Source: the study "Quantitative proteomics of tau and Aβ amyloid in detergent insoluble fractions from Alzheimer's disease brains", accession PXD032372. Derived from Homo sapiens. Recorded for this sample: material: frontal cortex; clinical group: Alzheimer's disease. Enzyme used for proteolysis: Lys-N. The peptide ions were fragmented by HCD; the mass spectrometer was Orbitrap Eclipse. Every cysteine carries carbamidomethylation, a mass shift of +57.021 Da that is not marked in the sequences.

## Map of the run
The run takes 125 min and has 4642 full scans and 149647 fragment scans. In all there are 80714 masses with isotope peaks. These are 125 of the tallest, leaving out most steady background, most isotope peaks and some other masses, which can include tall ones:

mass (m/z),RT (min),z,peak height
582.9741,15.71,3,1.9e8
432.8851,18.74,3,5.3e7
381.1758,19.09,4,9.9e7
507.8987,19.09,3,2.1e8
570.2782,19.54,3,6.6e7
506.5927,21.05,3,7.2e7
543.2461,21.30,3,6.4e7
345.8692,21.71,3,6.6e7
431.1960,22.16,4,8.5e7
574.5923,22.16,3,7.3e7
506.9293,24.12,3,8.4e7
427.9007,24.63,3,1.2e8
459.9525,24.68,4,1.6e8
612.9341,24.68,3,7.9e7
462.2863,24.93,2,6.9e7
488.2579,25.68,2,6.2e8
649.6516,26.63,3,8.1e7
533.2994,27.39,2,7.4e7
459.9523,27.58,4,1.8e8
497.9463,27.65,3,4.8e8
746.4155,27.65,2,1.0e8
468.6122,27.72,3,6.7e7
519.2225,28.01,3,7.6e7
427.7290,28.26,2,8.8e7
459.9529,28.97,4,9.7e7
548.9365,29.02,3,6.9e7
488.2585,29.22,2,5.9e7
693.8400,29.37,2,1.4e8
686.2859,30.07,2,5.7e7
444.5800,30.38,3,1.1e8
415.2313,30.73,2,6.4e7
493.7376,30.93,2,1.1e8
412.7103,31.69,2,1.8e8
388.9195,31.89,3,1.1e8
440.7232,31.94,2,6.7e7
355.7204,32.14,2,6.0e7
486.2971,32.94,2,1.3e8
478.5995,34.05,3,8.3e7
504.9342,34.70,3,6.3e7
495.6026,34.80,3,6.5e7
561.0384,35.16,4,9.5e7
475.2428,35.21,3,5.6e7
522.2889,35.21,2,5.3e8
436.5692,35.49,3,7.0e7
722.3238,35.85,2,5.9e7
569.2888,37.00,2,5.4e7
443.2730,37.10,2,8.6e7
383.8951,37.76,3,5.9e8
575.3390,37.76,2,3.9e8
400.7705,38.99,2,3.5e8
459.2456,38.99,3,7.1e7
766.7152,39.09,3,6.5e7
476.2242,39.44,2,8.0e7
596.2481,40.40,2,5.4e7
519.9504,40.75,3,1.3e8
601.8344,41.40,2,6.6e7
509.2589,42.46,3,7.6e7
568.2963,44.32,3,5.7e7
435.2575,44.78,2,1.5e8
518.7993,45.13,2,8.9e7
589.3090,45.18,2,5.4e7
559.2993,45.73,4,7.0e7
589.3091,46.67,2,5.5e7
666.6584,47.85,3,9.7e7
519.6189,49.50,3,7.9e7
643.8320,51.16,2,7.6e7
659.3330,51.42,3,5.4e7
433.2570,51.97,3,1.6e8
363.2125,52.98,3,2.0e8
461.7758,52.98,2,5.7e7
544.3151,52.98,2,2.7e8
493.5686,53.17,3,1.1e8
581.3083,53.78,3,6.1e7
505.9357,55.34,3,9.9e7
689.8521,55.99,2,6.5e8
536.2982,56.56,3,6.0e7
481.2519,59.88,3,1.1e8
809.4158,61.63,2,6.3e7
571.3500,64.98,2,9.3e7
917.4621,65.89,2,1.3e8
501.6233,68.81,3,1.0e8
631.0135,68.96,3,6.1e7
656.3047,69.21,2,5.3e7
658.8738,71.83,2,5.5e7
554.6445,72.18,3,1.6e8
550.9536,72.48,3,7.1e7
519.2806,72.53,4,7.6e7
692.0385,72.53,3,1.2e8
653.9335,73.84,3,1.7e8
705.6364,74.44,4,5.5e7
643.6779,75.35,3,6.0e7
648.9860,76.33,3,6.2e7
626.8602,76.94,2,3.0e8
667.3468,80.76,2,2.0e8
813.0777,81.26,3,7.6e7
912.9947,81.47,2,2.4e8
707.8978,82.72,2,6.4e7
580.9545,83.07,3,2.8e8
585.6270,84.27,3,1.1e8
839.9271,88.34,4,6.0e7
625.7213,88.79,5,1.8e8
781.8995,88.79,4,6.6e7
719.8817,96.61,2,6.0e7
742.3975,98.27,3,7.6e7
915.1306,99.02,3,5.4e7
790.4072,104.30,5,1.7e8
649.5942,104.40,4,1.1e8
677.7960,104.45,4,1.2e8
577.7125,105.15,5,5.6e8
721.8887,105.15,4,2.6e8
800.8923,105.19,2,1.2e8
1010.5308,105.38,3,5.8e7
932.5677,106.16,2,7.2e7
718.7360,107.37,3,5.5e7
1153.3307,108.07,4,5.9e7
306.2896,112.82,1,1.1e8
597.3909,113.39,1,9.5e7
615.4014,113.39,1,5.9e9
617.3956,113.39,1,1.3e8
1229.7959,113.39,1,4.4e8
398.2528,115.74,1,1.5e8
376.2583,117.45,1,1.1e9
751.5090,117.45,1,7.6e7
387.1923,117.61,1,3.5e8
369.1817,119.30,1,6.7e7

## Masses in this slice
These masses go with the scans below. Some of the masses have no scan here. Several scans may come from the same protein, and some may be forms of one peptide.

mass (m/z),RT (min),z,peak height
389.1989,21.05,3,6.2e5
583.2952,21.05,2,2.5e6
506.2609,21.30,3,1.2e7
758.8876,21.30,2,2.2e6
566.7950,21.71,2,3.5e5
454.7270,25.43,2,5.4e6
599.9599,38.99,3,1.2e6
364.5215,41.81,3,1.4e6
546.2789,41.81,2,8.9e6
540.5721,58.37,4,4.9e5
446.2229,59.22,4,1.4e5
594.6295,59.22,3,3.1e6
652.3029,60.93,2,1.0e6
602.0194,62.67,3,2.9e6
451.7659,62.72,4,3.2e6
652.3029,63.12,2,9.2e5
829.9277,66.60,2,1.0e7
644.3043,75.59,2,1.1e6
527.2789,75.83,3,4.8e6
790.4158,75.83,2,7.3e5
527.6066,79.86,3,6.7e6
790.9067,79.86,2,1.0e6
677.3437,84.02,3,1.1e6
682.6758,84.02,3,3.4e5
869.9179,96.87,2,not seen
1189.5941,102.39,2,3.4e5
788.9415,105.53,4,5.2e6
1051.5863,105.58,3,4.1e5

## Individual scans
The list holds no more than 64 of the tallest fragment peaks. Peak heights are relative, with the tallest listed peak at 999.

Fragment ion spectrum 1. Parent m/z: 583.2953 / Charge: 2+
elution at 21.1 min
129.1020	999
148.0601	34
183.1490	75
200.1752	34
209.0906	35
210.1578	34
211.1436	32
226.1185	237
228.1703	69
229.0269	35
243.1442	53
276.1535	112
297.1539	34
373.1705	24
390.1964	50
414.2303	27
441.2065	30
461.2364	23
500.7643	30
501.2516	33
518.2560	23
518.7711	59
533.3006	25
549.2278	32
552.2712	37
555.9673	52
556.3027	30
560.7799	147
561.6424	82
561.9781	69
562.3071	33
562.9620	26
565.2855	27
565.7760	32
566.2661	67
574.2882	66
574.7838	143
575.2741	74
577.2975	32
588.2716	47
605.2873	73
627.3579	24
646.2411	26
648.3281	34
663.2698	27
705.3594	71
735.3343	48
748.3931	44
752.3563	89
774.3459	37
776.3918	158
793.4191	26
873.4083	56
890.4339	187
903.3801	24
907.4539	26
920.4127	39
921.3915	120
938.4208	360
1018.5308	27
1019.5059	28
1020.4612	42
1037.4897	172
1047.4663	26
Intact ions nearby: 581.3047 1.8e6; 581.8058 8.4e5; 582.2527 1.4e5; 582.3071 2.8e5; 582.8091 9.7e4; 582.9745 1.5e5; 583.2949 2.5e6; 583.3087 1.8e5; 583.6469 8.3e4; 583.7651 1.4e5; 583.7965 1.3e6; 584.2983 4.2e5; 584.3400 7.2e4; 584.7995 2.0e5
Interpreted peaks: 148.0601 = y1 +E, 276.1535 = y2 +K, 390.1964 = y3 +N, 461.2364 = y4 +A, 518.2560 = y5 +G, 605.2873 = y6 +S, 752.3563 = y7 +F, 441.2065 = y8++ +E, 938.4208 = y9 +G, 1037.4897 = y10 +V, 228.1703 = b2 +KV, 414.2303 = b4 +GE, 648.3281 = b6 +FS, 705.3594 = b7 +G, 776.3918 = b8 +A, 890.4339 = b9 +N, 1018.5308 = b10 +K, 373.1705 = y3-NH3, 735.3343 = y7-NH3, 920.4127 = y9-H2O, 921.3915 = y9-NH3, 1020.4612 = y10-NH3, 210.1578 = b2-H2O, 211.1436 = b2-NH3, 873.4083 = b9-NH3, 500.7643 = b10-H2O++, 501.2516 = b10-NH3++, 200.1752 = a2, 748.3931 = a8, 574.2882 = parent-H2O++, 574.7838 = parent-NH3++, 243.1442 = int NK
Likeliest peptide: KVGEFSGANKE
Conf.: very high, 99%

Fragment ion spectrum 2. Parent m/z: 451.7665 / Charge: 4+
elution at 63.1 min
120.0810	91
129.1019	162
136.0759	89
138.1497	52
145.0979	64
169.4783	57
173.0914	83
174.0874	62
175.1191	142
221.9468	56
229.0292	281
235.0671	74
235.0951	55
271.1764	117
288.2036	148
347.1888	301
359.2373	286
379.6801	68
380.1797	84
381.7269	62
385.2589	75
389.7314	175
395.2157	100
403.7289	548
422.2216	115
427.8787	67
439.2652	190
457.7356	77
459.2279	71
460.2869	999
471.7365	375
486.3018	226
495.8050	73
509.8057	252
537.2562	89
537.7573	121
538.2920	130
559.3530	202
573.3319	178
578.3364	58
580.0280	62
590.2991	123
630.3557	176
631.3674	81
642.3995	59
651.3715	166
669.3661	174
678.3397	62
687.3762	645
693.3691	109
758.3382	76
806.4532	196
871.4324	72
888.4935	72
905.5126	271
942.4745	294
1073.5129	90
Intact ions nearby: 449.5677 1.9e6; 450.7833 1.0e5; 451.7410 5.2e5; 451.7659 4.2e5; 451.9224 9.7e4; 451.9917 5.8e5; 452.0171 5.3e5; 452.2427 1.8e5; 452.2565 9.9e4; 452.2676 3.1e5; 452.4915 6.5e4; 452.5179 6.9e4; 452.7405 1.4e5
Interpreted peaks: 385.2589 = y3 +RIP, 486.3018 = y4 +T, 573.3319 = y5 +S, 630.3557 = y6 +G, 687.3762 = y7 +G, 578.3364 = b5, 693.3691 = b6 +D, 347.1888 = b6++, 806.4532 = b7 +L, 403.7289 = b7++, 905.5126 = b8 +V, 509.8057 = b9++ +L, 669.3661 = y7-H2O, 395.2157 = b7-NH3++, 888.4935 = b8-NH3, 651.3715 = b13-NH3++
Likeliest peptide: KAQIHDLVLVGGSTRIP
Conf.: very high, 99%

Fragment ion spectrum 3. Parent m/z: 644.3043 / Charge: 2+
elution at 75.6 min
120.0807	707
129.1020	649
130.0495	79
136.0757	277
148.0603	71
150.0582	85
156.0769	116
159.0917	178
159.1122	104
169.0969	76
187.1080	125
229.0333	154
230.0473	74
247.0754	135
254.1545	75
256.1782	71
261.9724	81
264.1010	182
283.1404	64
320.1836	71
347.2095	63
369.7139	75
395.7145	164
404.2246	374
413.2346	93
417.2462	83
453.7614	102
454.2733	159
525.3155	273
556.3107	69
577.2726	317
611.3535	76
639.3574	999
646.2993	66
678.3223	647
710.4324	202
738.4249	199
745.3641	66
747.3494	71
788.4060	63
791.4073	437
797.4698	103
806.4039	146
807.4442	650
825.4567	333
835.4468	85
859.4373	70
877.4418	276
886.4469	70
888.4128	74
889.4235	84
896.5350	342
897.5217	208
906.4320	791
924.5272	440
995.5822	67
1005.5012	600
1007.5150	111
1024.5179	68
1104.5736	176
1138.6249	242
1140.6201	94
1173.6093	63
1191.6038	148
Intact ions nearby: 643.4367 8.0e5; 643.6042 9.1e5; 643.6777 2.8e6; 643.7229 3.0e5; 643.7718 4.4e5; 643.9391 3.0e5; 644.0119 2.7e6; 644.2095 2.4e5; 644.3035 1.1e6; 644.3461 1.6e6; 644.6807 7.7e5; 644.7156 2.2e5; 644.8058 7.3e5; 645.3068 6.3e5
Interpreted peaks: 150.0582 = y1 +M, 264.1010 = y2 +N, 556.3107 = b5, 806.4039 = b7 +SY, 877.4418 = b8 +A, 1024.5179 = b9 +F, 247.0754 = y2-NH3, 859.4373 = b8-H2O, 120.0807 = imm F, 136.0757 = imm Y
Likeliest peptide: KNALESYAFNM
Conf.: very high, 99%

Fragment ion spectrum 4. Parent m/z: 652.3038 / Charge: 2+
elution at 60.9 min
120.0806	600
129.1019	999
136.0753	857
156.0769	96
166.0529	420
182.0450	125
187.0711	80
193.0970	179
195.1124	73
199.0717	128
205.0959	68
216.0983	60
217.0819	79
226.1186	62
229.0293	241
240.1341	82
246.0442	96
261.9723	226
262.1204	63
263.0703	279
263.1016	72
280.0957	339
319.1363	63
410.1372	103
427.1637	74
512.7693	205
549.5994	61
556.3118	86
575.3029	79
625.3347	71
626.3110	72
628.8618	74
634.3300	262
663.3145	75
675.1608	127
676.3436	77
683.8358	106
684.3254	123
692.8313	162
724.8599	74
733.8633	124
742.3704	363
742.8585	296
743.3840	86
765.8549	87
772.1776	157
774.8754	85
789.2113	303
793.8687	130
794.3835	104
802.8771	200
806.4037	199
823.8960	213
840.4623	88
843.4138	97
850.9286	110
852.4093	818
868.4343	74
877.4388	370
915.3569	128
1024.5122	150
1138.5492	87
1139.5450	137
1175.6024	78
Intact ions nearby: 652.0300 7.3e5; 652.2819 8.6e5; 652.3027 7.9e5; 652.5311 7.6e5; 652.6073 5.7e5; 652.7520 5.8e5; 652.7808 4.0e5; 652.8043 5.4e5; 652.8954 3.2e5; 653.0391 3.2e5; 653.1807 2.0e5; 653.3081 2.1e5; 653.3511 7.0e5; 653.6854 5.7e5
Against scan 3, this peptide measures about 16.00 Da heavier. Shared peaks include that scan's b5, b7, b8 and b9. Shifted by that mass: that scan's y1 to 166.0529, y2 to 280.0957.
Interpreted peaks: 166.0529 = y1 +M[Oxidation], 280.0957 = y2 +N, 427.1637 = y3 +F, 556.3118 = b5, 806.4037 = b7 +SY, 877.4388 = b8 +A, 1024.5122 = b9 +F, 1138.5492 = b10 +N, 216.0983 = y2-CH4SO, 263.0703 = y2-NH3, 410.1372 = y3-NH3, 226.1186 = b2-NH3, 625.3347 = b6-H2O, 626.3110 = b6-NH3, 120.0806 = imm F, 136.0753 = imm Y
Likeliest peptide: KNALESYAFNM[Oxidation]
Conf.: very high, 99%

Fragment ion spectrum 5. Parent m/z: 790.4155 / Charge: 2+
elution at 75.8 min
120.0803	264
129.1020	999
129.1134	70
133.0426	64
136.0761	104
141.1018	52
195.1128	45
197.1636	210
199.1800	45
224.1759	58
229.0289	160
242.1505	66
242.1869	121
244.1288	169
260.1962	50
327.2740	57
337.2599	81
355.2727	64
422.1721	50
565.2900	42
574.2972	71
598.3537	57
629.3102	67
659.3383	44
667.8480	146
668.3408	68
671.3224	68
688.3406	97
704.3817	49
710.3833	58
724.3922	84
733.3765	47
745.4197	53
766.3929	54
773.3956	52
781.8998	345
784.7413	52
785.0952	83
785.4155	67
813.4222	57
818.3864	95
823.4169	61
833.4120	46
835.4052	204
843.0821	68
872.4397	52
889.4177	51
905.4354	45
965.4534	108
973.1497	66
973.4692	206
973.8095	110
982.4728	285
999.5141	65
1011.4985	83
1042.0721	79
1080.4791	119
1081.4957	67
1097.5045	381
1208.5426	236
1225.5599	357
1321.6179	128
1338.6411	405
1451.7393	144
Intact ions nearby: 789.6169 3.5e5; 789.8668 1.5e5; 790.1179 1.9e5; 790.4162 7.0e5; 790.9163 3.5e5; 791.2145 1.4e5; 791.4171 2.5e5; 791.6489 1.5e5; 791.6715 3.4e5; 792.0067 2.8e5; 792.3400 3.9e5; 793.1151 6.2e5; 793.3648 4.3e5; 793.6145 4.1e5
Interpreted peaks: 574.2972 = y5, 688.3406 = y6 +N, 835.4052 = y7 +F, 982.4728 = y8 +F, 1097.5045 = y9 +D, 1225.5599 = y10 +Q, 1338.6411 = y11 +L, 1451.7393 = y12 +L, 242.1869 = b2 +KL, 355.2727 = b3 +L, 598.3537 = b5 +QD, 745.4197 = b6 +F, 667.8480 = b11++, 724.3922 = b12++ +L, 671.3224 = y6-NH3, 818.3864 = y7-NH3, 965.4534 = y8-NH3, 1080.4791 = y9-NH3, 1208.5426 = y10-NH3, 1321.6179 = y11-NH3, 224.1759 = b2-H2O, 337.2599 = b3-H2O, 659.3383 = b11-NH3++, 327.2740 = a3, 781.8998 = parent-NH3++, 242.1505 = int LQ, 120.0803 = imm F, 129.1134 = imm R
Likeliest peptide: KLLQDFFNGRDLN
Conf.: very high, 99%

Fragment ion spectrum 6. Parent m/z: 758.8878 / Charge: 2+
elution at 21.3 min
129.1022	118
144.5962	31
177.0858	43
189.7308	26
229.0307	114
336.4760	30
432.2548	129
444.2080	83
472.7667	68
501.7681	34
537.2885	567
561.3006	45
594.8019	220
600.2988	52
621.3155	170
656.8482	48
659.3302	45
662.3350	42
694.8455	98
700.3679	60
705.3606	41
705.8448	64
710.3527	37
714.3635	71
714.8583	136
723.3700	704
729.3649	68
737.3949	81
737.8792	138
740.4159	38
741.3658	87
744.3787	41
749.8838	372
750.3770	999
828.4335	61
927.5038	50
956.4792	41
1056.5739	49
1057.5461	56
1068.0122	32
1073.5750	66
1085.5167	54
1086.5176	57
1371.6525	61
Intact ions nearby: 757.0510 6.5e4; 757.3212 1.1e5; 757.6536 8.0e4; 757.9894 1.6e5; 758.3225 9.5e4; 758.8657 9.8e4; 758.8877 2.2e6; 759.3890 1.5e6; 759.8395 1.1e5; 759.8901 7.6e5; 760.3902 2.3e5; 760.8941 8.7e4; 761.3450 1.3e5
Interpreted peaks: 177.0858 = y2 +SA, 432.2548 = y4 +RV, 561.3006 = y5 +E, 472.7667 = y8++ +VQR, 1073.5750 = y9 +E, 537.2885 = y9++, 594.8019 = y10++ +D, 659.3302 = y11++ +E, 694.8455 = y12++ +A, 444.2080 = b4, 956.4792 = b8, 1085.5167 = b9 +E, 621.3155 = b10++ +R, 714.3635 = b12++ +VS, 700.3679 = y6-NH3, 828.4335 = y7-NH3, 927.5038 = y8-NH3, 1371.6525 = y12-NH3, 662.3350 = b11-NH3++, 705.3606 = b12-H2O++, 705.8448 = b12-NH3++, 749.8838 = parent-H2O++, 750.3770 = parent-NH3++, 1086.5176 = b9 iso1
Likeliest peptide: KAEDEVQRERVSA
Conf.: very high, 99%

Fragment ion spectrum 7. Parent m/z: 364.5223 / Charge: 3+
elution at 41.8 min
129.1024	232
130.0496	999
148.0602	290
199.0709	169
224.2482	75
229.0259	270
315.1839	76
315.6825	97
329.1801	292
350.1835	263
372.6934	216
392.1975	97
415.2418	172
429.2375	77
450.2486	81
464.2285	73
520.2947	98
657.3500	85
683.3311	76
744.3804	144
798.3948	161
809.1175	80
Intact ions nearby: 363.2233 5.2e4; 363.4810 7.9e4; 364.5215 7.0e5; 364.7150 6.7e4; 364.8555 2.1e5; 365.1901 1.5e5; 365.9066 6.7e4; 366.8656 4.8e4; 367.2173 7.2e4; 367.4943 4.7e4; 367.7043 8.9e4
Interpreted peaks: 148.0602 = y1 +E, 520.2947 = b4, 657.3500 = b5 +H, 329.1801 = b5++, 744.3804 = b6 +S, 372.6934 = b6++, 429.2375 = b7++ +L, 130.0496 = y1-H2O, 392.1975 = int PFF
Likeliest peptide: KPFFHSLSE
Conf.: very high, 99%

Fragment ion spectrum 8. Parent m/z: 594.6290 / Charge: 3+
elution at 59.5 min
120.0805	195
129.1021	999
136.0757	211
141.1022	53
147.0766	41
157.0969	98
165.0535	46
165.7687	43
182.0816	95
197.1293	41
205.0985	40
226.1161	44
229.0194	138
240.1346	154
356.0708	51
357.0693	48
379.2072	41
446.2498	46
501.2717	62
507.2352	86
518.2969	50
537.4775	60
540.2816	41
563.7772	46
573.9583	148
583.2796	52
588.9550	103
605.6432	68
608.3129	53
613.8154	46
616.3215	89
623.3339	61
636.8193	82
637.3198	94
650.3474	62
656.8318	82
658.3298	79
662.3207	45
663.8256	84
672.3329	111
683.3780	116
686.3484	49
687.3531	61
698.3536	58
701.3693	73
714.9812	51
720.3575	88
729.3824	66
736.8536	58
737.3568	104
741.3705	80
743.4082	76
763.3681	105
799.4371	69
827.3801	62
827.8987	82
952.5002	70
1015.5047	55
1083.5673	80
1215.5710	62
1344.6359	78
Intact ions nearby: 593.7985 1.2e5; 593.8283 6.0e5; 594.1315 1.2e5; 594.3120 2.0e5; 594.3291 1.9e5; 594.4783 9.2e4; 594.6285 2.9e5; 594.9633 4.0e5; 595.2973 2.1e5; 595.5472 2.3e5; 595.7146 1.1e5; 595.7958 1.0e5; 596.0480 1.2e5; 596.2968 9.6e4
Interpreted peaks: 182.0816 = y1 +Y, 698.3536 = y11++, 827.3801 = y13++ +EE, 1015.5047 = b8, 636.8193 = b10++ +QE, 672.3329 = b11++ +A, 736.8536 = b12++ +E, 147.0766 = y2-NH3++, 240.1346 = b2-H2O, 563.7772 = b9-NH3++, 663.8256 = b11-NH3++, 588.9550 = parent-NH3+++, 136.0757 = imm Y, 637.3198 = b10++ iso1
Likeliest peptide: KEEIERMVQEAEKY
Conf.: very high, 99%

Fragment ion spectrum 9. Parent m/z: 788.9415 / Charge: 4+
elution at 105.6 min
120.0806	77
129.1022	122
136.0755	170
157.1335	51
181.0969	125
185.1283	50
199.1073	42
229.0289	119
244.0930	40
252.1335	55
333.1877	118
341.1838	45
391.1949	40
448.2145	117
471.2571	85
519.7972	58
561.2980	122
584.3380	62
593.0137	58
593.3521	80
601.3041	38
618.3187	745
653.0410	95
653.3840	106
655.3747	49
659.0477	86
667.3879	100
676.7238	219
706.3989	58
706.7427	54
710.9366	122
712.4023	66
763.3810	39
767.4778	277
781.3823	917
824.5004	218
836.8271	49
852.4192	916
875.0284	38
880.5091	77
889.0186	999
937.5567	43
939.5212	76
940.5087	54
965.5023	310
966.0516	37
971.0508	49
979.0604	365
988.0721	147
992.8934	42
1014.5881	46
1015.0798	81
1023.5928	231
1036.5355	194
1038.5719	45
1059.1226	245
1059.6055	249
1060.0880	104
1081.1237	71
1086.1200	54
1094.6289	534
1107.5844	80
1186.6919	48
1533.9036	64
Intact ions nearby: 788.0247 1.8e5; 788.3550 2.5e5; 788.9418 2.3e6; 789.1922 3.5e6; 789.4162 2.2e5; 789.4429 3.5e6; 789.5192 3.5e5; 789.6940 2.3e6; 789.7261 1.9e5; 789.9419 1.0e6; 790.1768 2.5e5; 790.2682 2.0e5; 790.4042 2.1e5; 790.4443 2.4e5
Interpreted peaks: 333.1877 = y3 +RTG, 448.2145 = y4 +D, 561.2980 = y5 +L, 618.3187 = y6 +G, 781.3823 = y7 +Y, 391.1949 = y7++, 852.4192 = y8 +A, 965.5023 = y9 +I, 1036.5355 = y10 +A, 1107.5844 = y11 +A, 471.2571 = b5, 584.3380 = b6 +I, 655.3747 = b7 +A, 712.4023 = b8 +G, 939.5212 = b10 +LN, 519.7972 = b11++ +V, 710.9366 = b14++ +LRI, 767.4778 = b15++ +I, 824.5004 = b16++ +N, 889.0186 = b17++ +E, 593.0137 = b17+++, 937.5567 = b18++ +P, 988.0721 = b19++ +T, 659.0477 = b19+++, 1023.5928 = b20++ +A, 1059.1226 = b21++ +A, 706.3989 = b21+++, 1094.6289 = b22++ +A, 1186.6919 = b24++ +IA, 992.8934 = b29+++, 601.3041 = y6-NH3, 763.3810 = y7-H2O, 880.5091 = b17-NH3++, 979.0604 = b19-H2O++, 1014.5881 = b20-H2O++, 1015.0798 = b20-NH3++, 1086.1200 = b22-NH3++, 157.1335 = int IA-CO, 181.0969 = int PT-H2O, 185.1283 = int IA, 199.1073 = int PT, 244.0930 = int NE, 341.1838 = int PTAA, 136.0755 = imm Y, 593.3521 = b17+++ iso1
Likeliest peptide: KDAGVIAGLNVLRIINEPTAAAIAYGLDRTG
Conf.: very high, 99%

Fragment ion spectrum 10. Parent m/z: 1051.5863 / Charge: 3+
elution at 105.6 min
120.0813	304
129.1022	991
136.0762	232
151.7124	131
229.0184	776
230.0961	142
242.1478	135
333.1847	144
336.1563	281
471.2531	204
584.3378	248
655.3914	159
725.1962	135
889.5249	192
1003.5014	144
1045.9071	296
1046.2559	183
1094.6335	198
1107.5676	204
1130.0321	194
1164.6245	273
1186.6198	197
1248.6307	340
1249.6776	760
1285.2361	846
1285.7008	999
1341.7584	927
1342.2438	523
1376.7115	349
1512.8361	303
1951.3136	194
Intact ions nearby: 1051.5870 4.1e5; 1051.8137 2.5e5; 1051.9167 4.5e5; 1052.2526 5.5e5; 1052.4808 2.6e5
The same neutral mass as scan 9, in a different charge state and at about the same time. Shared peaks include scan 9's b5, b6, b22++, y3 and y11.
Interpreted peaks: 333.1847 = y3 +RTG, 1107.5676 = y11, 1376.7115 = y14 +PTA, 1164.6245 = y22++, 1249.6776 = y24++ +GL, 1341.7584 = y26++ +IA, 1512.8361 = y30++, 471.2531 = b5, 584.3378 = b6 +I, 1094.6335 = b22++, 1045.9071 = parent-NH3+++, 242.1478 = int IAG, 136.0762 = imm Y
Likeliest peptide: KDAGVIAGLNVLRIINEPTAAAIAYGLDRTG
Conf.: high, 90%

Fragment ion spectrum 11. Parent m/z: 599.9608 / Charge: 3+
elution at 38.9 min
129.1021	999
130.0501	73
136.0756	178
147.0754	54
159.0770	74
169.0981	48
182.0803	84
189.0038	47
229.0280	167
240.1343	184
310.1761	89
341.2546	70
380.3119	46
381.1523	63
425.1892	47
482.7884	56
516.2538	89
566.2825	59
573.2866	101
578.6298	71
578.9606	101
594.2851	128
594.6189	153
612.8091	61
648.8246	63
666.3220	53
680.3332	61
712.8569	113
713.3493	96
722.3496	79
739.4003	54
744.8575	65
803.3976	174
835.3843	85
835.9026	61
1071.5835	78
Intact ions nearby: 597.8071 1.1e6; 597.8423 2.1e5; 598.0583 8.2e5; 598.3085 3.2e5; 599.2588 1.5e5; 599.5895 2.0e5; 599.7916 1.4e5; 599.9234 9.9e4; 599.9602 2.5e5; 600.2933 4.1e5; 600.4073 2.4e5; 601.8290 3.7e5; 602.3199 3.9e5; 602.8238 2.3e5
Compared with scan 8, the neutral mass is about 16.00 Da heavier. Recurring here: scan 8's y1. Moved by the same mass, divided by the ion's charge: that scan's b11++ to 680.3332, b12++ to 744.8575, y13++ to 835.3843.
Interpreted peaks: 182.0803 = y1 +Y, 310.1761 = y2 +K, 835.3843 = y13++, 516.2538 = b8++, 680.3332 = b11++ +QEA, 744.8575 = b12++ +E, 240.1343 = b2-H2O, 578.6298 = parent-CH4SO+++, 594.2851 = parent-NH3+++, 136.0756 = imm Y, 578.9606 = parent-CH4SO+++ iso1, 594.6189 = parent-NH3+++ iso1
Likeliest peptide: KEEIERM[Oxidation]VQEAEKY
Conf.: high, 90%

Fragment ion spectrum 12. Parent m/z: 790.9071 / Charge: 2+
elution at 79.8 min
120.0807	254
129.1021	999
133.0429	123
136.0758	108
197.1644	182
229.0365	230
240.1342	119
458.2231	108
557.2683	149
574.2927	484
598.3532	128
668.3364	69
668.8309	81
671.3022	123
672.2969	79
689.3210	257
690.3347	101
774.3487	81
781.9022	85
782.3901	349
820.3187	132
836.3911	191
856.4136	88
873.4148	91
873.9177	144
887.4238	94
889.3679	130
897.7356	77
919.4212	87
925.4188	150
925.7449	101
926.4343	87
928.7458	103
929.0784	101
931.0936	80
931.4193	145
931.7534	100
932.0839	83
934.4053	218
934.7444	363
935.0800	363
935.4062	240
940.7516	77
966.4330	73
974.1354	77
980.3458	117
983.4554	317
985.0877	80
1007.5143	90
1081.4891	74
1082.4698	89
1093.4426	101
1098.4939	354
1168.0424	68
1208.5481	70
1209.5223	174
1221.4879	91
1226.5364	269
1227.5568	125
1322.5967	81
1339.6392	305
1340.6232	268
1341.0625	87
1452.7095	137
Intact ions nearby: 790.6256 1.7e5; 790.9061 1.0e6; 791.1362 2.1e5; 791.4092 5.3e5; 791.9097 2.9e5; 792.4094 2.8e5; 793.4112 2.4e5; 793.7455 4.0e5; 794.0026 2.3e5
Against scan 5, the neutral mass is about 0.98 Da heavier. Shared peaks include that scan's b5 and y5. Shifted by that mass, divided by the ion's charge: that scan's b11++ to 668.3364, y6 to 689.3210, y7 to 836.3911, y8 to 983.4554, y9 to 1098.4939.
Interpreted peaks: 574.2927 = y5, 689.3210 = y6 +N[Deamidated], 836.3911 = y7 +F, 983.4554 = y8 +F, 1098.4939 = y9 +D, 1226.5364 = y10 +Q, 1339.6392 = y11 +L, 1452.7095 = y12 +L, 598.3532 = b5, 1007.5143 = b8 +FFN[Deamidated], 668.3364 = b11++ +GRD, 557.2683 = y5-NH3, 671.3022 = y6-H2O, 672.2969 = y6-NH3, 966.4330 = y8-NH3, 1209.5223 = y10-NH3, 1322.5967 = y11-NH3, 781.9022 = parent-H2O++, 782.3901 = parent-NH3++, 120.0807 = imm F
Likeliest peptide: KLLQDFFN[Deamidated]GRDLN
Conf.: very high, 99%

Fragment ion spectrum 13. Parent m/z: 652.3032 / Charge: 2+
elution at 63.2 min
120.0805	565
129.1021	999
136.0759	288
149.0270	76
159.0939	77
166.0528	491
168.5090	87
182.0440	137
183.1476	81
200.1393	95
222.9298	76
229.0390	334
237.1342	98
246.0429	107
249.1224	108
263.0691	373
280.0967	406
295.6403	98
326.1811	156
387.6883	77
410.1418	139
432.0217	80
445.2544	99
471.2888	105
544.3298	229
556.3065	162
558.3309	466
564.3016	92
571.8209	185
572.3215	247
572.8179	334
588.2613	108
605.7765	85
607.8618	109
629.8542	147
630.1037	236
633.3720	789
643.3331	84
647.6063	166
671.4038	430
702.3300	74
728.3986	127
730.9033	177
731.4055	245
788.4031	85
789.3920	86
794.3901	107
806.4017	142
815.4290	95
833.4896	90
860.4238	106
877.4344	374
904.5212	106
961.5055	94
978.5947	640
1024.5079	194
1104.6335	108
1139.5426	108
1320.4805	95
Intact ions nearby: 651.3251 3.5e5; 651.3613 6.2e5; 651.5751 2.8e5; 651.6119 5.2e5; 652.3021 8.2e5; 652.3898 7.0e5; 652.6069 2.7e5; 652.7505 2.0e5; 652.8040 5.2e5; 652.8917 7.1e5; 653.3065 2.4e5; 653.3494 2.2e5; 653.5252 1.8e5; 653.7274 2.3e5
Same precursor as scan 4, but 2 min later. Recurring here: that scan's b5, b7, b8, b9, y1 and y2.
Interpreted peaks: 166.0528 = y1 +M[Oxidation], 280.0967 = y2 +N, 556.3065 = b5, 643.3331 = b6 +S, 806.4017 = b7 +Y, 877.4344 = b8 +A, 1024.5079 = b9 +F, 263.0691 = y2-NH3, 120.0805 = imm F, 136.0759 = imm Y
Likeliest peptide: KNALESYAFNM[Oxidation]
Conf.: very high, 99%
Another precursor seems to contribute: KASLASLPPLHVA (2+), giving 200.1393 = b2, 326.1811 = y3, 471.2888 = b5, 633.3720 = y6, 671.4038 = b7, 833.4896 = y8, 904.5212 = y9, 978.5947 = b10, 1104.6335 = y11

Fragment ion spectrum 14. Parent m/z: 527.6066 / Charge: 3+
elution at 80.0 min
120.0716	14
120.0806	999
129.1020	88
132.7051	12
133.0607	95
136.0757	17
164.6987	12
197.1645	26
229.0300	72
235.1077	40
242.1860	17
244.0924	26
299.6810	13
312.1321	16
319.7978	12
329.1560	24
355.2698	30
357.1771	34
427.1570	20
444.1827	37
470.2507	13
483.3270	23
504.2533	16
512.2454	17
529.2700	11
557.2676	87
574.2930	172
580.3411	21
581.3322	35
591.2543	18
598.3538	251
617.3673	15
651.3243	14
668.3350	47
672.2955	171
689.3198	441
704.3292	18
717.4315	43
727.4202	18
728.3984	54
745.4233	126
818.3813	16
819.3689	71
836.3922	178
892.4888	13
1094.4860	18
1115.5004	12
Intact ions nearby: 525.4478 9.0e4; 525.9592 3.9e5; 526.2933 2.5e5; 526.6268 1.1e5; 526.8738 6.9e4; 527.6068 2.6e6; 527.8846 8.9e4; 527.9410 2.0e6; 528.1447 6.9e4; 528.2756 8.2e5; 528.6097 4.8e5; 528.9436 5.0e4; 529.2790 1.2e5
The same neutral mass as scan 12, at another charge and at about the same time. Recurring here: that scan's b5, b11++, y5, y6 and y7.
Interpreted peaks: 133.0607 = y1 +N, 574.2930 = y5, 689.3198 = y6 +N[Deamidated], 836.3922 = y7 +F, 242.1860 = b2 +KL, 355.2698 = b3 +L, 483.3270 = b4 +Q, 598.3538 = b5 +D, 299.6810 = b5++, 745.4233 = b6 +F, 892.4888 = b7 +F, 668.3350 = b11++, 557.2676 = y5-NH3, 672.2955 = y6-NH3, 818.3813 = y7-H2O, 819.3689 = y7-NH3, 580.3411 = b5-H2O, 581.3322 = b5-NH3, 728.3984 = b6-NH3, 717.4315 = a6, 244.0924 = int QD, 329.1560 = int N[Deamidated]GR, 357.1771 = int LQD, 444.1827 = int N[Deamidated]GRD, 120.0806 = imm F
Likeliest peptide: KLLQDFFN[Deamidated]GRDLN
Conf.: very high, 99%

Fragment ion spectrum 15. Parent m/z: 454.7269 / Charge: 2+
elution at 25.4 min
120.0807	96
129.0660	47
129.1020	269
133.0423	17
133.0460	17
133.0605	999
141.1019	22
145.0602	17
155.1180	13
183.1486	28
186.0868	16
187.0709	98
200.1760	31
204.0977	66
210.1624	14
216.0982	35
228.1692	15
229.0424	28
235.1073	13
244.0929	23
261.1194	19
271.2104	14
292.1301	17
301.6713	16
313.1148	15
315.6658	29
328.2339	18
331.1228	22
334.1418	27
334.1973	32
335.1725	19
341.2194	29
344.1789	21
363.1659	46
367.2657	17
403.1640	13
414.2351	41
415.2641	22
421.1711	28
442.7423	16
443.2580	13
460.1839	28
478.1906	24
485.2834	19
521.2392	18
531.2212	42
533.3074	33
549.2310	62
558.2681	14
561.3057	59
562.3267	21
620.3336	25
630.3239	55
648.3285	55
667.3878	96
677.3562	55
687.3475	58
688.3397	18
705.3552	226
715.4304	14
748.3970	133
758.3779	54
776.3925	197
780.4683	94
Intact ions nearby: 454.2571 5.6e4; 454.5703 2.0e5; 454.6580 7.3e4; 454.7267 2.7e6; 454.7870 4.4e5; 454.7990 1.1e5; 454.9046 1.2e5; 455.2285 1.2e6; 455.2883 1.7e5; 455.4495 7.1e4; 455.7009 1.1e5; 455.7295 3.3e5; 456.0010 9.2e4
Against scan 1, this peptide measures about 257.14 Da lighter. Recurring here: that scan's b2, b4, b6, b7 and b8. Moved by the same mass: scan 1's y3 to 133.0605 (y1 here), y4 to 204.0977 (y2 here), y5 to 261.1194 (y3 here).
Interpreted peaks: 133.0605 = y1 +N, 204.0977 = y2 +A, 261.1194 = y3 +G, 228.1692 = b2 +KV, 414.2351 = b4 +GE, 561.3057 = b5 +F, 648.3285 = b6 +S, 705.3552 = b7 +G, 776.3925 = b8 +A, 186.0868 = y2-H2O, 187.0709 = y2-NH3, 244.0929 = y3-NH3, 331.1228 = y4-NH3, 478.1906 = y5-NH3, 210.1624 = b2-H2O, 630.3239 = b6-H2O, 315.6658 = b6-H2O++, 687.3475 = b7-H2O, 344.1789 = b7-H2O++, 758.3779 = b8-H2O, 200.1760 = a2, 533.3074 = a5, 677.3562 = a7, 748.3970 = a8, 129.0660 = int GA, 145.0602 = int SG, 216.0982 = int SGA, 235.1073 = int FS, 292.1301 = int FSG, 334.1418 = int GEF, 363.1659 = int FSGA, 421.1711 = int GEFS, 120.0807 = imm F
Likeliest peptide: KVGEFSGAN
Conf.: very high, 99%

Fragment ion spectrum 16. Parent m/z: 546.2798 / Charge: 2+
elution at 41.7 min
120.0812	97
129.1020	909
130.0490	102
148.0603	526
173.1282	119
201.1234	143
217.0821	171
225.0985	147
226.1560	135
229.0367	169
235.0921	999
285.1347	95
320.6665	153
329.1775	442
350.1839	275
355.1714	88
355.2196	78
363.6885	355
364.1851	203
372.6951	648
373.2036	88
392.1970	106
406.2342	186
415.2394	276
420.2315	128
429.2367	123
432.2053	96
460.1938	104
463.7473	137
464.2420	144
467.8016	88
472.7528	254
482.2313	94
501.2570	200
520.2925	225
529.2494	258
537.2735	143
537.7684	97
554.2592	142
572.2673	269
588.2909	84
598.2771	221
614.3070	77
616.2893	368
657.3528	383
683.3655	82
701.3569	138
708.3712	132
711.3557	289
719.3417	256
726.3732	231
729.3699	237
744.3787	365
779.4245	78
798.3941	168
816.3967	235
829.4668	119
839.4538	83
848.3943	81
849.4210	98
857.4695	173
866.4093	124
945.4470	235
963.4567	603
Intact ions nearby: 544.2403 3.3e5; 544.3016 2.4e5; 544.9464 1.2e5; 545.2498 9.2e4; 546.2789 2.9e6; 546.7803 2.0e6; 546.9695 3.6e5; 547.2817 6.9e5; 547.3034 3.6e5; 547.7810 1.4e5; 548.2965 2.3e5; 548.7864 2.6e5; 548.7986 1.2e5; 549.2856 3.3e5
The same neutral mass as scan 7, in a different charge state and at about the same time. Shared peaks include that scan's b4, b5, b5++, b6, b6++, b7++ and y1.
Interpreted peaks: 148.0603 = y1 +E, 235.0921 = y2 +S, 572.2673 = y5 +HSL, 719.3417 = y6 +F, 866.4093 = y7 +F, 963.4567 = y8 +P, 482.2313 = y8++, 226.1560 = b2 +KP, 520.2925 = b4 +FF, 657.3528 = b5 +H, 329.1775 = b5++, 744.3787 = b6 +S, 372.6951 = b6++, 857.4695 = b7 +L, 429.2367 = b7++, 472.7528 = b8++ +S, 130.0490 = y1-H2O, 217.0821 = y2-H2O, 554.2592 = y5-H2O, 848.3943 = y7-H2O, 945.4470 = y8-H2O, 320.6665 = b5-NH3++, 726.3732 = b6-H2O, 363.6885 = b6-H2O++, 364.1851 = b6-NH3++, 839.4538 = b7-H2O, 420.2315 = b7-H2O++, 463.7473 = b8-H2O++, 464.2420 = b8-NH3++, 829.4668 = a7, 537.2735 = parent-H2O++, 537.7684 = parent-NH3++, 173.1282 = int SL-CO, 201.1234 = int SL, 225.0985 = int HS, 285.1347 = int FH, 392.1970 = int PFF, 432.2053 = int FFH, 616.2893 = int PFFHS, 729.3699 = int PFFHSL, 120.0812 = imm F
Likeliest peptide: KPFFHSLSE
Conf.: very high, 99%

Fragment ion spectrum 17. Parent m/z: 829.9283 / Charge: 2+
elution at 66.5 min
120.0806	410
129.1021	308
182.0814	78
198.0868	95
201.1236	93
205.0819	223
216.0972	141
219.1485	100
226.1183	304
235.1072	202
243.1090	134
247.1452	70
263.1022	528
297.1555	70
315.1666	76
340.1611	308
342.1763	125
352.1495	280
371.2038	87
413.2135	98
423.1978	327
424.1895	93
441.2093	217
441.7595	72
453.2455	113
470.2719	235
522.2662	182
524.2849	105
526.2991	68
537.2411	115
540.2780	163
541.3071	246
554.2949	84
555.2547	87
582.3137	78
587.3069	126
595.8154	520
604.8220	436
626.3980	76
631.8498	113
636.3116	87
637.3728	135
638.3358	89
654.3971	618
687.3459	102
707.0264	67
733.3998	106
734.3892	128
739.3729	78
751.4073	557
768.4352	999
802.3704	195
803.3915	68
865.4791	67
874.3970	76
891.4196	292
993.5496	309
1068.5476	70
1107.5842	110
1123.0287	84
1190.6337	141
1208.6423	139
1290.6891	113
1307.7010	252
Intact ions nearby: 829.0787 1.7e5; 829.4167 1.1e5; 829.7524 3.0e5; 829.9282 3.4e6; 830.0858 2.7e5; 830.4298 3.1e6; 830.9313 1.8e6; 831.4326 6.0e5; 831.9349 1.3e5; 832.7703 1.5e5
Interpreted peaks: 205.0819 = y2 +DA, 352.1495 = y3 +F, 891.4196 = y8, 371.2038 = b3 +KNQ, 470.2719 = b4 +V, 541.3071 = b5 +A, 654.3971 = b6 +L, 768.4352 = b7 +N, 865.4791 = b8 +P, 993.5496 = b9 +Q, 1107.5842 = b10 +N, 554.2949 = b10++, 1208.6423 = b11 +T, 604.8220 = b11++, 1307.7010 = b12 +V, 874.3970 = y8-NH3, 226.1183 = b2-NH3, 453.2455 = b4-NH3, 524.2849 = b5-NH3, 637.3728 = b6-NH3, 751.4073 = b7-NH3, 1190.6337 = b11-H2O, 595.8154 = b11-H2O++, 1290.6891 = b12-NH3, 626.3980 = a6, 198.0868 = int NT-H2O, 201.1236 = int TV, 216.0972 = int NT, 219.1485 = int VF-CO, 235.1072 = int FD-CO, 243.1090 = int NQ, 247.1452 = int VF, 263.1022 = int FD, 297.1555 = int NTV-H2O, 315.1666 = int NTV, 340.1611 = int NPQ, 342.1763 = int NQV, 413.2135 = int NQVA, 441.2093 = int PQNT, 540.2780 = int PQNTV, 687.3459 = int PQNTVF, 120.0806 = imm F
Likeliest peptide: KNQVALNPQNTVFDA
Conf.: very high, 99%

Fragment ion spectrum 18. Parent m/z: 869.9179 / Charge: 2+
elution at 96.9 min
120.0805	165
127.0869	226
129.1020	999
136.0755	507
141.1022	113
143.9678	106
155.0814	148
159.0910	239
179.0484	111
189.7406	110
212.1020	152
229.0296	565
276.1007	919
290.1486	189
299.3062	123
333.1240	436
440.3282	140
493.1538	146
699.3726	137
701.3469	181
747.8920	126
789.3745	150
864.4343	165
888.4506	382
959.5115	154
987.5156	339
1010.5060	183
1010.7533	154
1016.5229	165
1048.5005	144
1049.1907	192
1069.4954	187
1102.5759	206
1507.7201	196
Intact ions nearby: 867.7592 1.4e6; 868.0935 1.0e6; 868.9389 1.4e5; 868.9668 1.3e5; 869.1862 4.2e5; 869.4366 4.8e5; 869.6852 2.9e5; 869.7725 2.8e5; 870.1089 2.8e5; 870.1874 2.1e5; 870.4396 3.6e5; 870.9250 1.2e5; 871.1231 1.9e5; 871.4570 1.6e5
Interpreted peaks: 179.0484 = y1 +C, 276.1007 = y2 +P, 333.1240 = y3 +G, 493.1538 = y4 +C, 440.3282 = b4, 120.0805 = imm F, 159.0910 = imm W
Likeliest peptide: KLVVVDFSATWCGPC
Conf.: high, 90%

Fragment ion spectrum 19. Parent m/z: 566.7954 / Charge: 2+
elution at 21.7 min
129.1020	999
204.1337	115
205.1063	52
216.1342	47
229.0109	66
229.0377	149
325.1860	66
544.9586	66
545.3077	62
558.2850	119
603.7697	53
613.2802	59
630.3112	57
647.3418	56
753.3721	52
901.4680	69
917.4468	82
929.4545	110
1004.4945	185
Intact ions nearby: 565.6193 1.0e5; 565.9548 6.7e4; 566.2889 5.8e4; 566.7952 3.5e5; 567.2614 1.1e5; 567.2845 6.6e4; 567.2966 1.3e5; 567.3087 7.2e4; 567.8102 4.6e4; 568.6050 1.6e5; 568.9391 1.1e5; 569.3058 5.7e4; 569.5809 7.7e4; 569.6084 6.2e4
Interpreted peaks: 204.1337 = y2 +KG, 917.4468 = y9, 1004.4945 = y10 +S, 216.1342 = b2 +KS, 630.3112 = b6, 929.4545 = b9 +EGL, 613.2802 = b6-NH3, 558.2850 = parent-NH3++
Likeliest peptide: KSAVEDEGLKG
Conf.: high, 90%

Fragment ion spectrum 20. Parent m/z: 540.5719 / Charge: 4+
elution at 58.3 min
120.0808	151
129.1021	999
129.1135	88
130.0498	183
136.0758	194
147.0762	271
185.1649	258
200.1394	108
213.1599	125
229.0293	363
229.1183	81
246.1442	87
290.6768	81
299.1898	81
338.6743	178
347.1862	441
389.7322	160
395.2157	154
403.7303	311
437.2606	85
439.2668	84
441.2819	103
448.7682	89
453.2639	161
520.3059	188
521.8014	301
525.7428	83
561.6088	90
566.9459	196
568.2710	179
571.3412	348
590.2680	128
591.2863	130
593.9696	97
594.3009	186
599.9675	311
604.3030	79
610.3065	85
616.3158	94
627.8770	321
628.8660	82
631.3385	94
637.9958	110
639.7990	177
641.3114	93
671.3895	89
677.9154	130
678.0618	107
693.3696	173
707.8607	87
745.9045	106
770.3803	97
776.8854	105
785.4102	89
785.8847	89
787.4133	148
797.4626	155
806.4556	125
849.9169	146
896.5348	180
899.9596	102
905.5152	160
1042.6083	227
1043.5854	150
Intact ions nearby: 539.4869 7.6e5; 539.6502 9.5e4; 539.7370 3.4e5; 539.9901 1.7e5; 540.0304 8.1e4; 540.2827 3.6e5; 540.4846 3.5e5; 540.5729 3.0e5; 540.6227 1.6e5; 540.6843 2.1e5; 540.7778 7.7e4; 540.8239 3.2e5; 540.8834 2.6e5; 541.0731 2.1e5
Against scan 2, the neutral mass is about 355.22 Da heavier. Recurring here: that scan's b6, b6++, b7, b7++ and b8. Shifted by that mass: that scan's y7 to 1042.6083 (y10 here).
Interpreted peaks: 147.0762 = y1 +Q, 246.1442 = y2 +V, 1042.6083 = y10, 521.8014 = y10++, 571.3412 = y11++ +V, 627.8770 = y12++ +L, 200.1394 = b2 +KA, 441.2819 = b4 +QI, 693.3696 = b6 +HD, 347.1862 = b6++, 806.4556 = b7 +L, 403.7303 = b7++, 905.5152 = b8 +V, 453.2639 = b8++, 130.0498 = y1-NH3, 229.1183 = y2-NH3, 338.6743 = b6-NH3++, 395.2157 = b7-NH3++, 129.1135 = imm R
Likeliest peptide: KAQIHDLVLVGGSTRIPKVQ
Conf.: high, 90%

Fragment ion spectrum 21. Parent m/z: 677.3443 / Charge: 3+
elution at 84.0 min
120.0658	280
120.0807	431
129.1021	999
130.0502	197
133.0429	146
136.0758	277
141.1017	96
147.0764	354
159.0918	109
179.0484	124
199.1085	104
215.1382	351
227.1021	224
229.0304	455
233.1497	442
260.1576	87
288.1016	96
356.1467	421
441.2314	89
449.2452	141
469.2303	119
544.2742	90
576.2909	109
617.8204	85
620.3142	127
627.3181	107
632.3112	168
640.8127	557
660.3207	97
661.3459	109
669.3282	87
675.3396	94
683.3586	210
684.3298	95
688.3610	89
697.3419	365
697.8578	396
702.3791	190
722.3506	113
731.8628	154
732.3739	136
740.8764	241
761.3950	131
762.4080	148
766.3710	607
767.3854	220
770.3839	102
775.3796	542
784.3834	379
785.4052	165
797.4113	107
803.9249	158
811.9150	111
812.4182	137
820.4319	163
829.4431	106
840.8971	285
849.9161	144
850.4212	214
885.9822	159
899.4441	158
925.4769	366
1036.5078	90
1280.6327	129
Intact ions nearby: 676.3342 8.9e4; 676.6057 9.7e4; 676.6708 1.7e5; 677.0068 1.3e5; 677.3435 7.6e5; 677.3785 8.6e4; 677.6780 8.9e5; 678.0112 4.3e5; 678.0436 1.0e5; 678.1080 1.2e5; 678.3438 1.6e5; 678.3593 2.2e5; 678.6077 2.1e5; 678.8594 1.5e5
Interpreted peaks: 120.0658 = y1 +T, 233.1497 = y2 +L, 762.4080 = b7, 925.4769 = b8 +Y, 576.2909 = b10++ +PE, 1280.6327 = b11 +E, 640.8127 = b11++, 697.3419 = b12++ +I, 740.8764 = b13++ +S, 784.3834 = b14++ +S, 849.9161 = b15++ +M, 899.4441 = b16++ +V, 215.1382 = y2-H2O, 688.3610 = b12-H2O++, 731.8628 = b13-H2O++, 775.3796 = b14-H2O++, 840.8971 = b15-H2O++, 356.1467 = int PEE, 469.2303 = int PEEI, 120.0807 = imm F, 136.0758 = imm Y, 850.4212 = b15++ iso1
Likeliest peptide: KGETKAFYPEEISSMVLT
Conf.: very high, 99%

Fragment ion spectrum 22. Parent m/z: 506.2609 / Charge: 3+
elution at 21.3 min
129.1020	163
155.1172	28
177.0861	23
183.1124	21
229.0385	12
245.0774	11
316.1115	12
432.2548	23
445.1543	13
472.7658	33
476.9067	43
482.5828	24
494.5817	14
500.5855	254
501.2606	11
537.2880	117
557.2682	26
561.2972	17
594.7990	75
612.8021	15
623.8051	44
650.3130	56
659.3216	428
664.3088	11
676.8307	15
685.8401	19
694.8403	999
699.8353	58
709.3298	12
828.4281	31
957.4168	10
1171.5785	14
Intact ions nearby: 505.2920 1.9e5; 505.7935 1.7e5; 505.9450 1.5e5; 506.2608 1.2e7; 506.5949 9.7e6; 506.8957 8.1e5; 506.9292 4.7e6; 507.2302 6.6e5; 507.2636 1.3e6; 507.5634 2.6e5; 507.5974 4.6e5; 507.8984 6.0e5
Same neutral mass as scan 6, at another charge and at about the same time. The peaks in common include scan 6's y2, y4, y5, y8++, y9++, y10++, y11++ and y12++.
Interpreted peaks: 177.0861 = y2 +SA, 432.2548 = y4 +RV, 561.2972 = y5 +E, 472.7658 = y8++ +VQR, 537.2880 = y9++ +E, 594.7990 = y10++ +D, 659.3216 = y11++ +E, 694.8403 = y12++ +A, 828.4281 = y7-NH3, 650.3130 = y11-H2O++, 685.8401 = y12-H2O++, 183.1124 = b2-NH3, 612.8021 = b10-NH3++, 500.5855 = parent-NH3+++, 245.0774 = int ED, 316.1115 = int AED, 445.1543 = int AEDE
Likeliest peptide: KAEDEVQRERVSA
Conf.: very high, 99%

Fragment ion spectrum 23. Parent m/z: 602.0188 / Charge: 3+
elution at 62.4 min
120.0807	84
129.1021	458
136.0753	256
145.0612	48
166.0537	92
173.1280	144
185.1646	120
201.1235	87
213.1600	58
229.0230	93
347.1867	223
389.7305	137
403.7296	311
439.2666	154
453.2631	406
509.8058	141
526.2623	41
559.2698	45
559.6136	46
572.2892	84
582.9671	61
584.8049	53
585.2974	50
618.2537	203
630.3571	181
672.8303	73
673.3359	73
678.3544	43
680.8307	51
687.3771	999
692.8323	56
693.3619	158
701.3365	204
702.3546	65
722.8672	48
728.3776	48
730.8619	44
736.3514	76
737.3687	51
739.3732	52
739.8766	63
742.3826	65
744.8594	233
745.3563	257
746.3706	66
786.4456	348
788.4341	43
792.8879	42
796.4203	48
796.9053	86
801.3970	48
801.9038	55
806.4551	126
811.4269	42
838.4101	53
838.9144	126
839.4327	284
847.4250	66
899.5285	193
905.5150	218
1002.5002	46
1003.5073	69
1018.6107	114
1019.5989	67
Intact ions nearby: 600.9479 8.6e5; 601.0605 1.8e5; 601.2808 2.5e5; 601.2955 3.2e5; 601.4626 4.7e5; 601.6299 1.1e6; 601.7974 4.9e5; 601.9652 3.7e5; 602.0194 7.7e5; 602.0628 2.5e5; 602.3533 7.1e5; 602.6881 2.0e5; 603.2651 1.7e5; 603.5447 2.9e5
The same neutral mass as scan 2, in a different charge state. Shared peaks include scan 2's b6, b6++, b7, b7++, b8, b9++, y6 and y7.
Interpreted peaks: 630.3571 = y6, 687.3771 = y7 +G, 786.4456 = y8 +V, 899.5285 = y9 +L, 693.3619 = b6, 347.1867 = b6++, 806.4551 = b7 +L, 403.7296 = b7++, 905.5150 = b8 +V, 453.2631 = b8++, 1018.6107 = b9 +L, 509.8058 = b9++, 788.4341 = b7-H2O, 145.0612 = int GS, 185.1646 = int LV-CO, 213.1600 = int LV
Likeliest peptide: KAQIHDLVLVGGSTRIP
Conf.: high, 90%

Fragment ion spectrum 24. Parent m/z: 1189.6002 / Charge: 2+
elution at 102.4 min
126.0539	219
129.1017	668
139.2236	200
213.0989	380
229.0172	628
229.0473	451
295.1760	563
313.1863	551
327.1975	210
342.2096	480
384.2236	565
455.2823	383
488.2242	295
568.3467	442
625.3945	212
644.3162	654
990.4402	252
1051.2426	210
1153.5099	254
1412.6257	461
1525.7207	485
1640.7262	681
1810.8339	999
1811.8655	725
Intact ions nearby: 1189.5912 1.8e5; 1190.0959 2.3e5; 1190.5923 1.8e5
Interpreted peaks: 213.0989 = y2 +HG, 488.2242 = y4 +FQ, 644.3162 = y6 +GV, 990.4402 = y9 +SCV, 1153.5099 = y10 +Y, 1412.6257 = y13 +GTT, 1525.7207 = y14 +L, 1640.7262 = y15 +D, 1810.8339 = y17 +GI, 313.1863 = b3 +[Acetyl]-AKA, 384.2236 = b4 +A, 568.3467 = b6 +AI, 295.1760 = b3-H2O
Likeliest peptide: [Acetyl]-AKAAAIGIDLGTTYSCVGVFQHG
Conf.: high, 90%

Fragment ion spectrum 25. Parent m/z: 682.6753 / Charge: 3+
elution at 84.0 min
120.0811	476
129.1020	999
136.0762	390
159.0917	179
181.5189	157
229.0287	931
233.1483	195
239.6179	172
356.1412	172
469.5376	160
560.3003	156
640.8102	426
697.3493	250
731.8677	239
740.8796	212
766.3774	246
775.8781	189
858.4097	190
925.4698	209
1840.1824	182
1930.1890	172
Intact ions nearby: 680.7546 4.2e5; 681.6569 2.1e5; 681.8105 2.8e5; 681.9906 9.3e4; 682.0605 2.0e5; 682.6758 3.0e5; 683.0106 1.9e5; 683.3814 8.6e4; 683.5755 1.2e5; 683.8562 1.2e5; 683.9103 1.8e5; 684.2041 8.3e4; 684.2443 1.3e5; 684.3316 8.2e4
Against scan 21, this peptide measures about 15.99 Da heavier. The peaks in common include that scan's b8, b11++, b12++, b13++ and y2.
Interpreted peaks: 233.1483 = y2 +LT, 925.4698 = b8, 640.8102 = b11++ +PEE, 697.3493 = b12++ +I, 740.8796 = b13++ +S, 731.8677 = b13-H2O++, 775.8781 = b14-NH3++, 356.1412 = int PEE, 120.0811 = imm F, 136.0762 = imm Y
Likeliest peptide: KGETKAFYPEEISSM[Oxidation]VLT
Conf.: high, 90%

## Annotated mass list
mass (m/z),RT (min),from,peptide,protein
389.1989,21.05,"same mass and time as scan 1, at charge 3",KVGEFSGANKE,TXN
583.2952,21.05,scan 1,KVGEFSGANKE,TXN
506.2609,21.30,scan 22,KAEDEVQRERVSA,HSPA1A
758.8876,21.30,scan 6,KAEDEVQRERVSA,HSPA1A
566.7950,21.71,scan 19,KSAVEDEGLKG,HSPA1A
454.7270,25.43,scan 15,KVGEFSGAN,TXN
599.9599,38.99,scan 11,KEEIERM[Oxidation]VQEAEKY,HSPA1A
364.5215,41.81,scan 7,KPFFHSLSE,TXN
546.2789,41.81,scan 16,KPFFHSLSE,TXN
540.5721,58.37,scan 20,KAQIHDLVLVGGSTRIPKVQ,HSPA1A
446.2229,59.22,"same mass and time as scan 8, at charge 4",KEEIERMVQEAEKY,HSPA1A
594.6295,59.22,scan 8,KEEIERMVQEAEKY,HSPA1A
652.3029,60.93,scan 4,KNALESYAFNM[Oxidation],HSPA1A (or a close relative)
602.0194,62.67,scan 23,KAQIHDLVLVGGSTRIP,HSPA1A
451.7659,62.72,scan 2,KAQIHDLVLVGGSTRIP,HSPA1A
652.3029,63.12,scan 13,KNALESYAFNM[Oxidation],HSPA1A (or a close relative)
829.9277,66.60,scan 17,KNQVALNPQNTVFDA,HSPA1A
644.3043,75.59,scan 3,KNALESYAFNM,HSPA1A (or a close relative)
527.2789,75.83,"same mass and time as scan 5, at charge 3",KLLQDFFNGRDLN,HSPA1A
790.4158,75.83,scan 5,KLLQDFFNGRDLN,HSPA1A
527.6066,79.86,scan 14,KLLQDFFN[Deamidated]GRDLN,HSPA1A
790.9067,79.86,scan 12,KLLQDFFN[Deamidated]GRDLN,HSPA1A
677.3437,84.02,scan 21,KGETKAFYPEEISSMVLT,HSPA1A
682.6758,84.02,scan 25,KGETKAFYPEEISSM[Oxidation]VLT,HSPA1A
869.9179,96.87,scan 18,KLVVVDFSATWCGPC,TXN
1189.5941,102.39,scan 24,[Acetyl]-AKAAAIGIDLGTTYSCVGVFQHG,HSPA1A
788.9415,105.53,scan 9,KDAGVIAGLNVLRIINEPTAAAIAYGLDRTG,HSPA1A
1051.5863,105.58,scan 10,KDAGVIAGLNVLRIINEPTAAAIAYGLDRTG,HSPA1A

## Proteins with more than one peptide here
- Scans 1, 7, 15, 16 and 18: 4 peptides of Thioredoxin (TXN, P10599). These scans cover residues 21-35, 39-47 and 85-95 of its 105 residues.
- Scans 2, 3, 4, 5, 6, 8, 9, 10, 11, 12, 13, 14, 17, 19, 20, 21, 22, 23, 24 and 25: 11 peptides of Heat shock 70 kDa protein 1A (HSPA1A, P0DMV8). These scans cover residues 2-24, 56-70, 108-125, 159-189, 328-360 and 512-560 of its 641 residues. 1 of the peptides could also come from a close relative.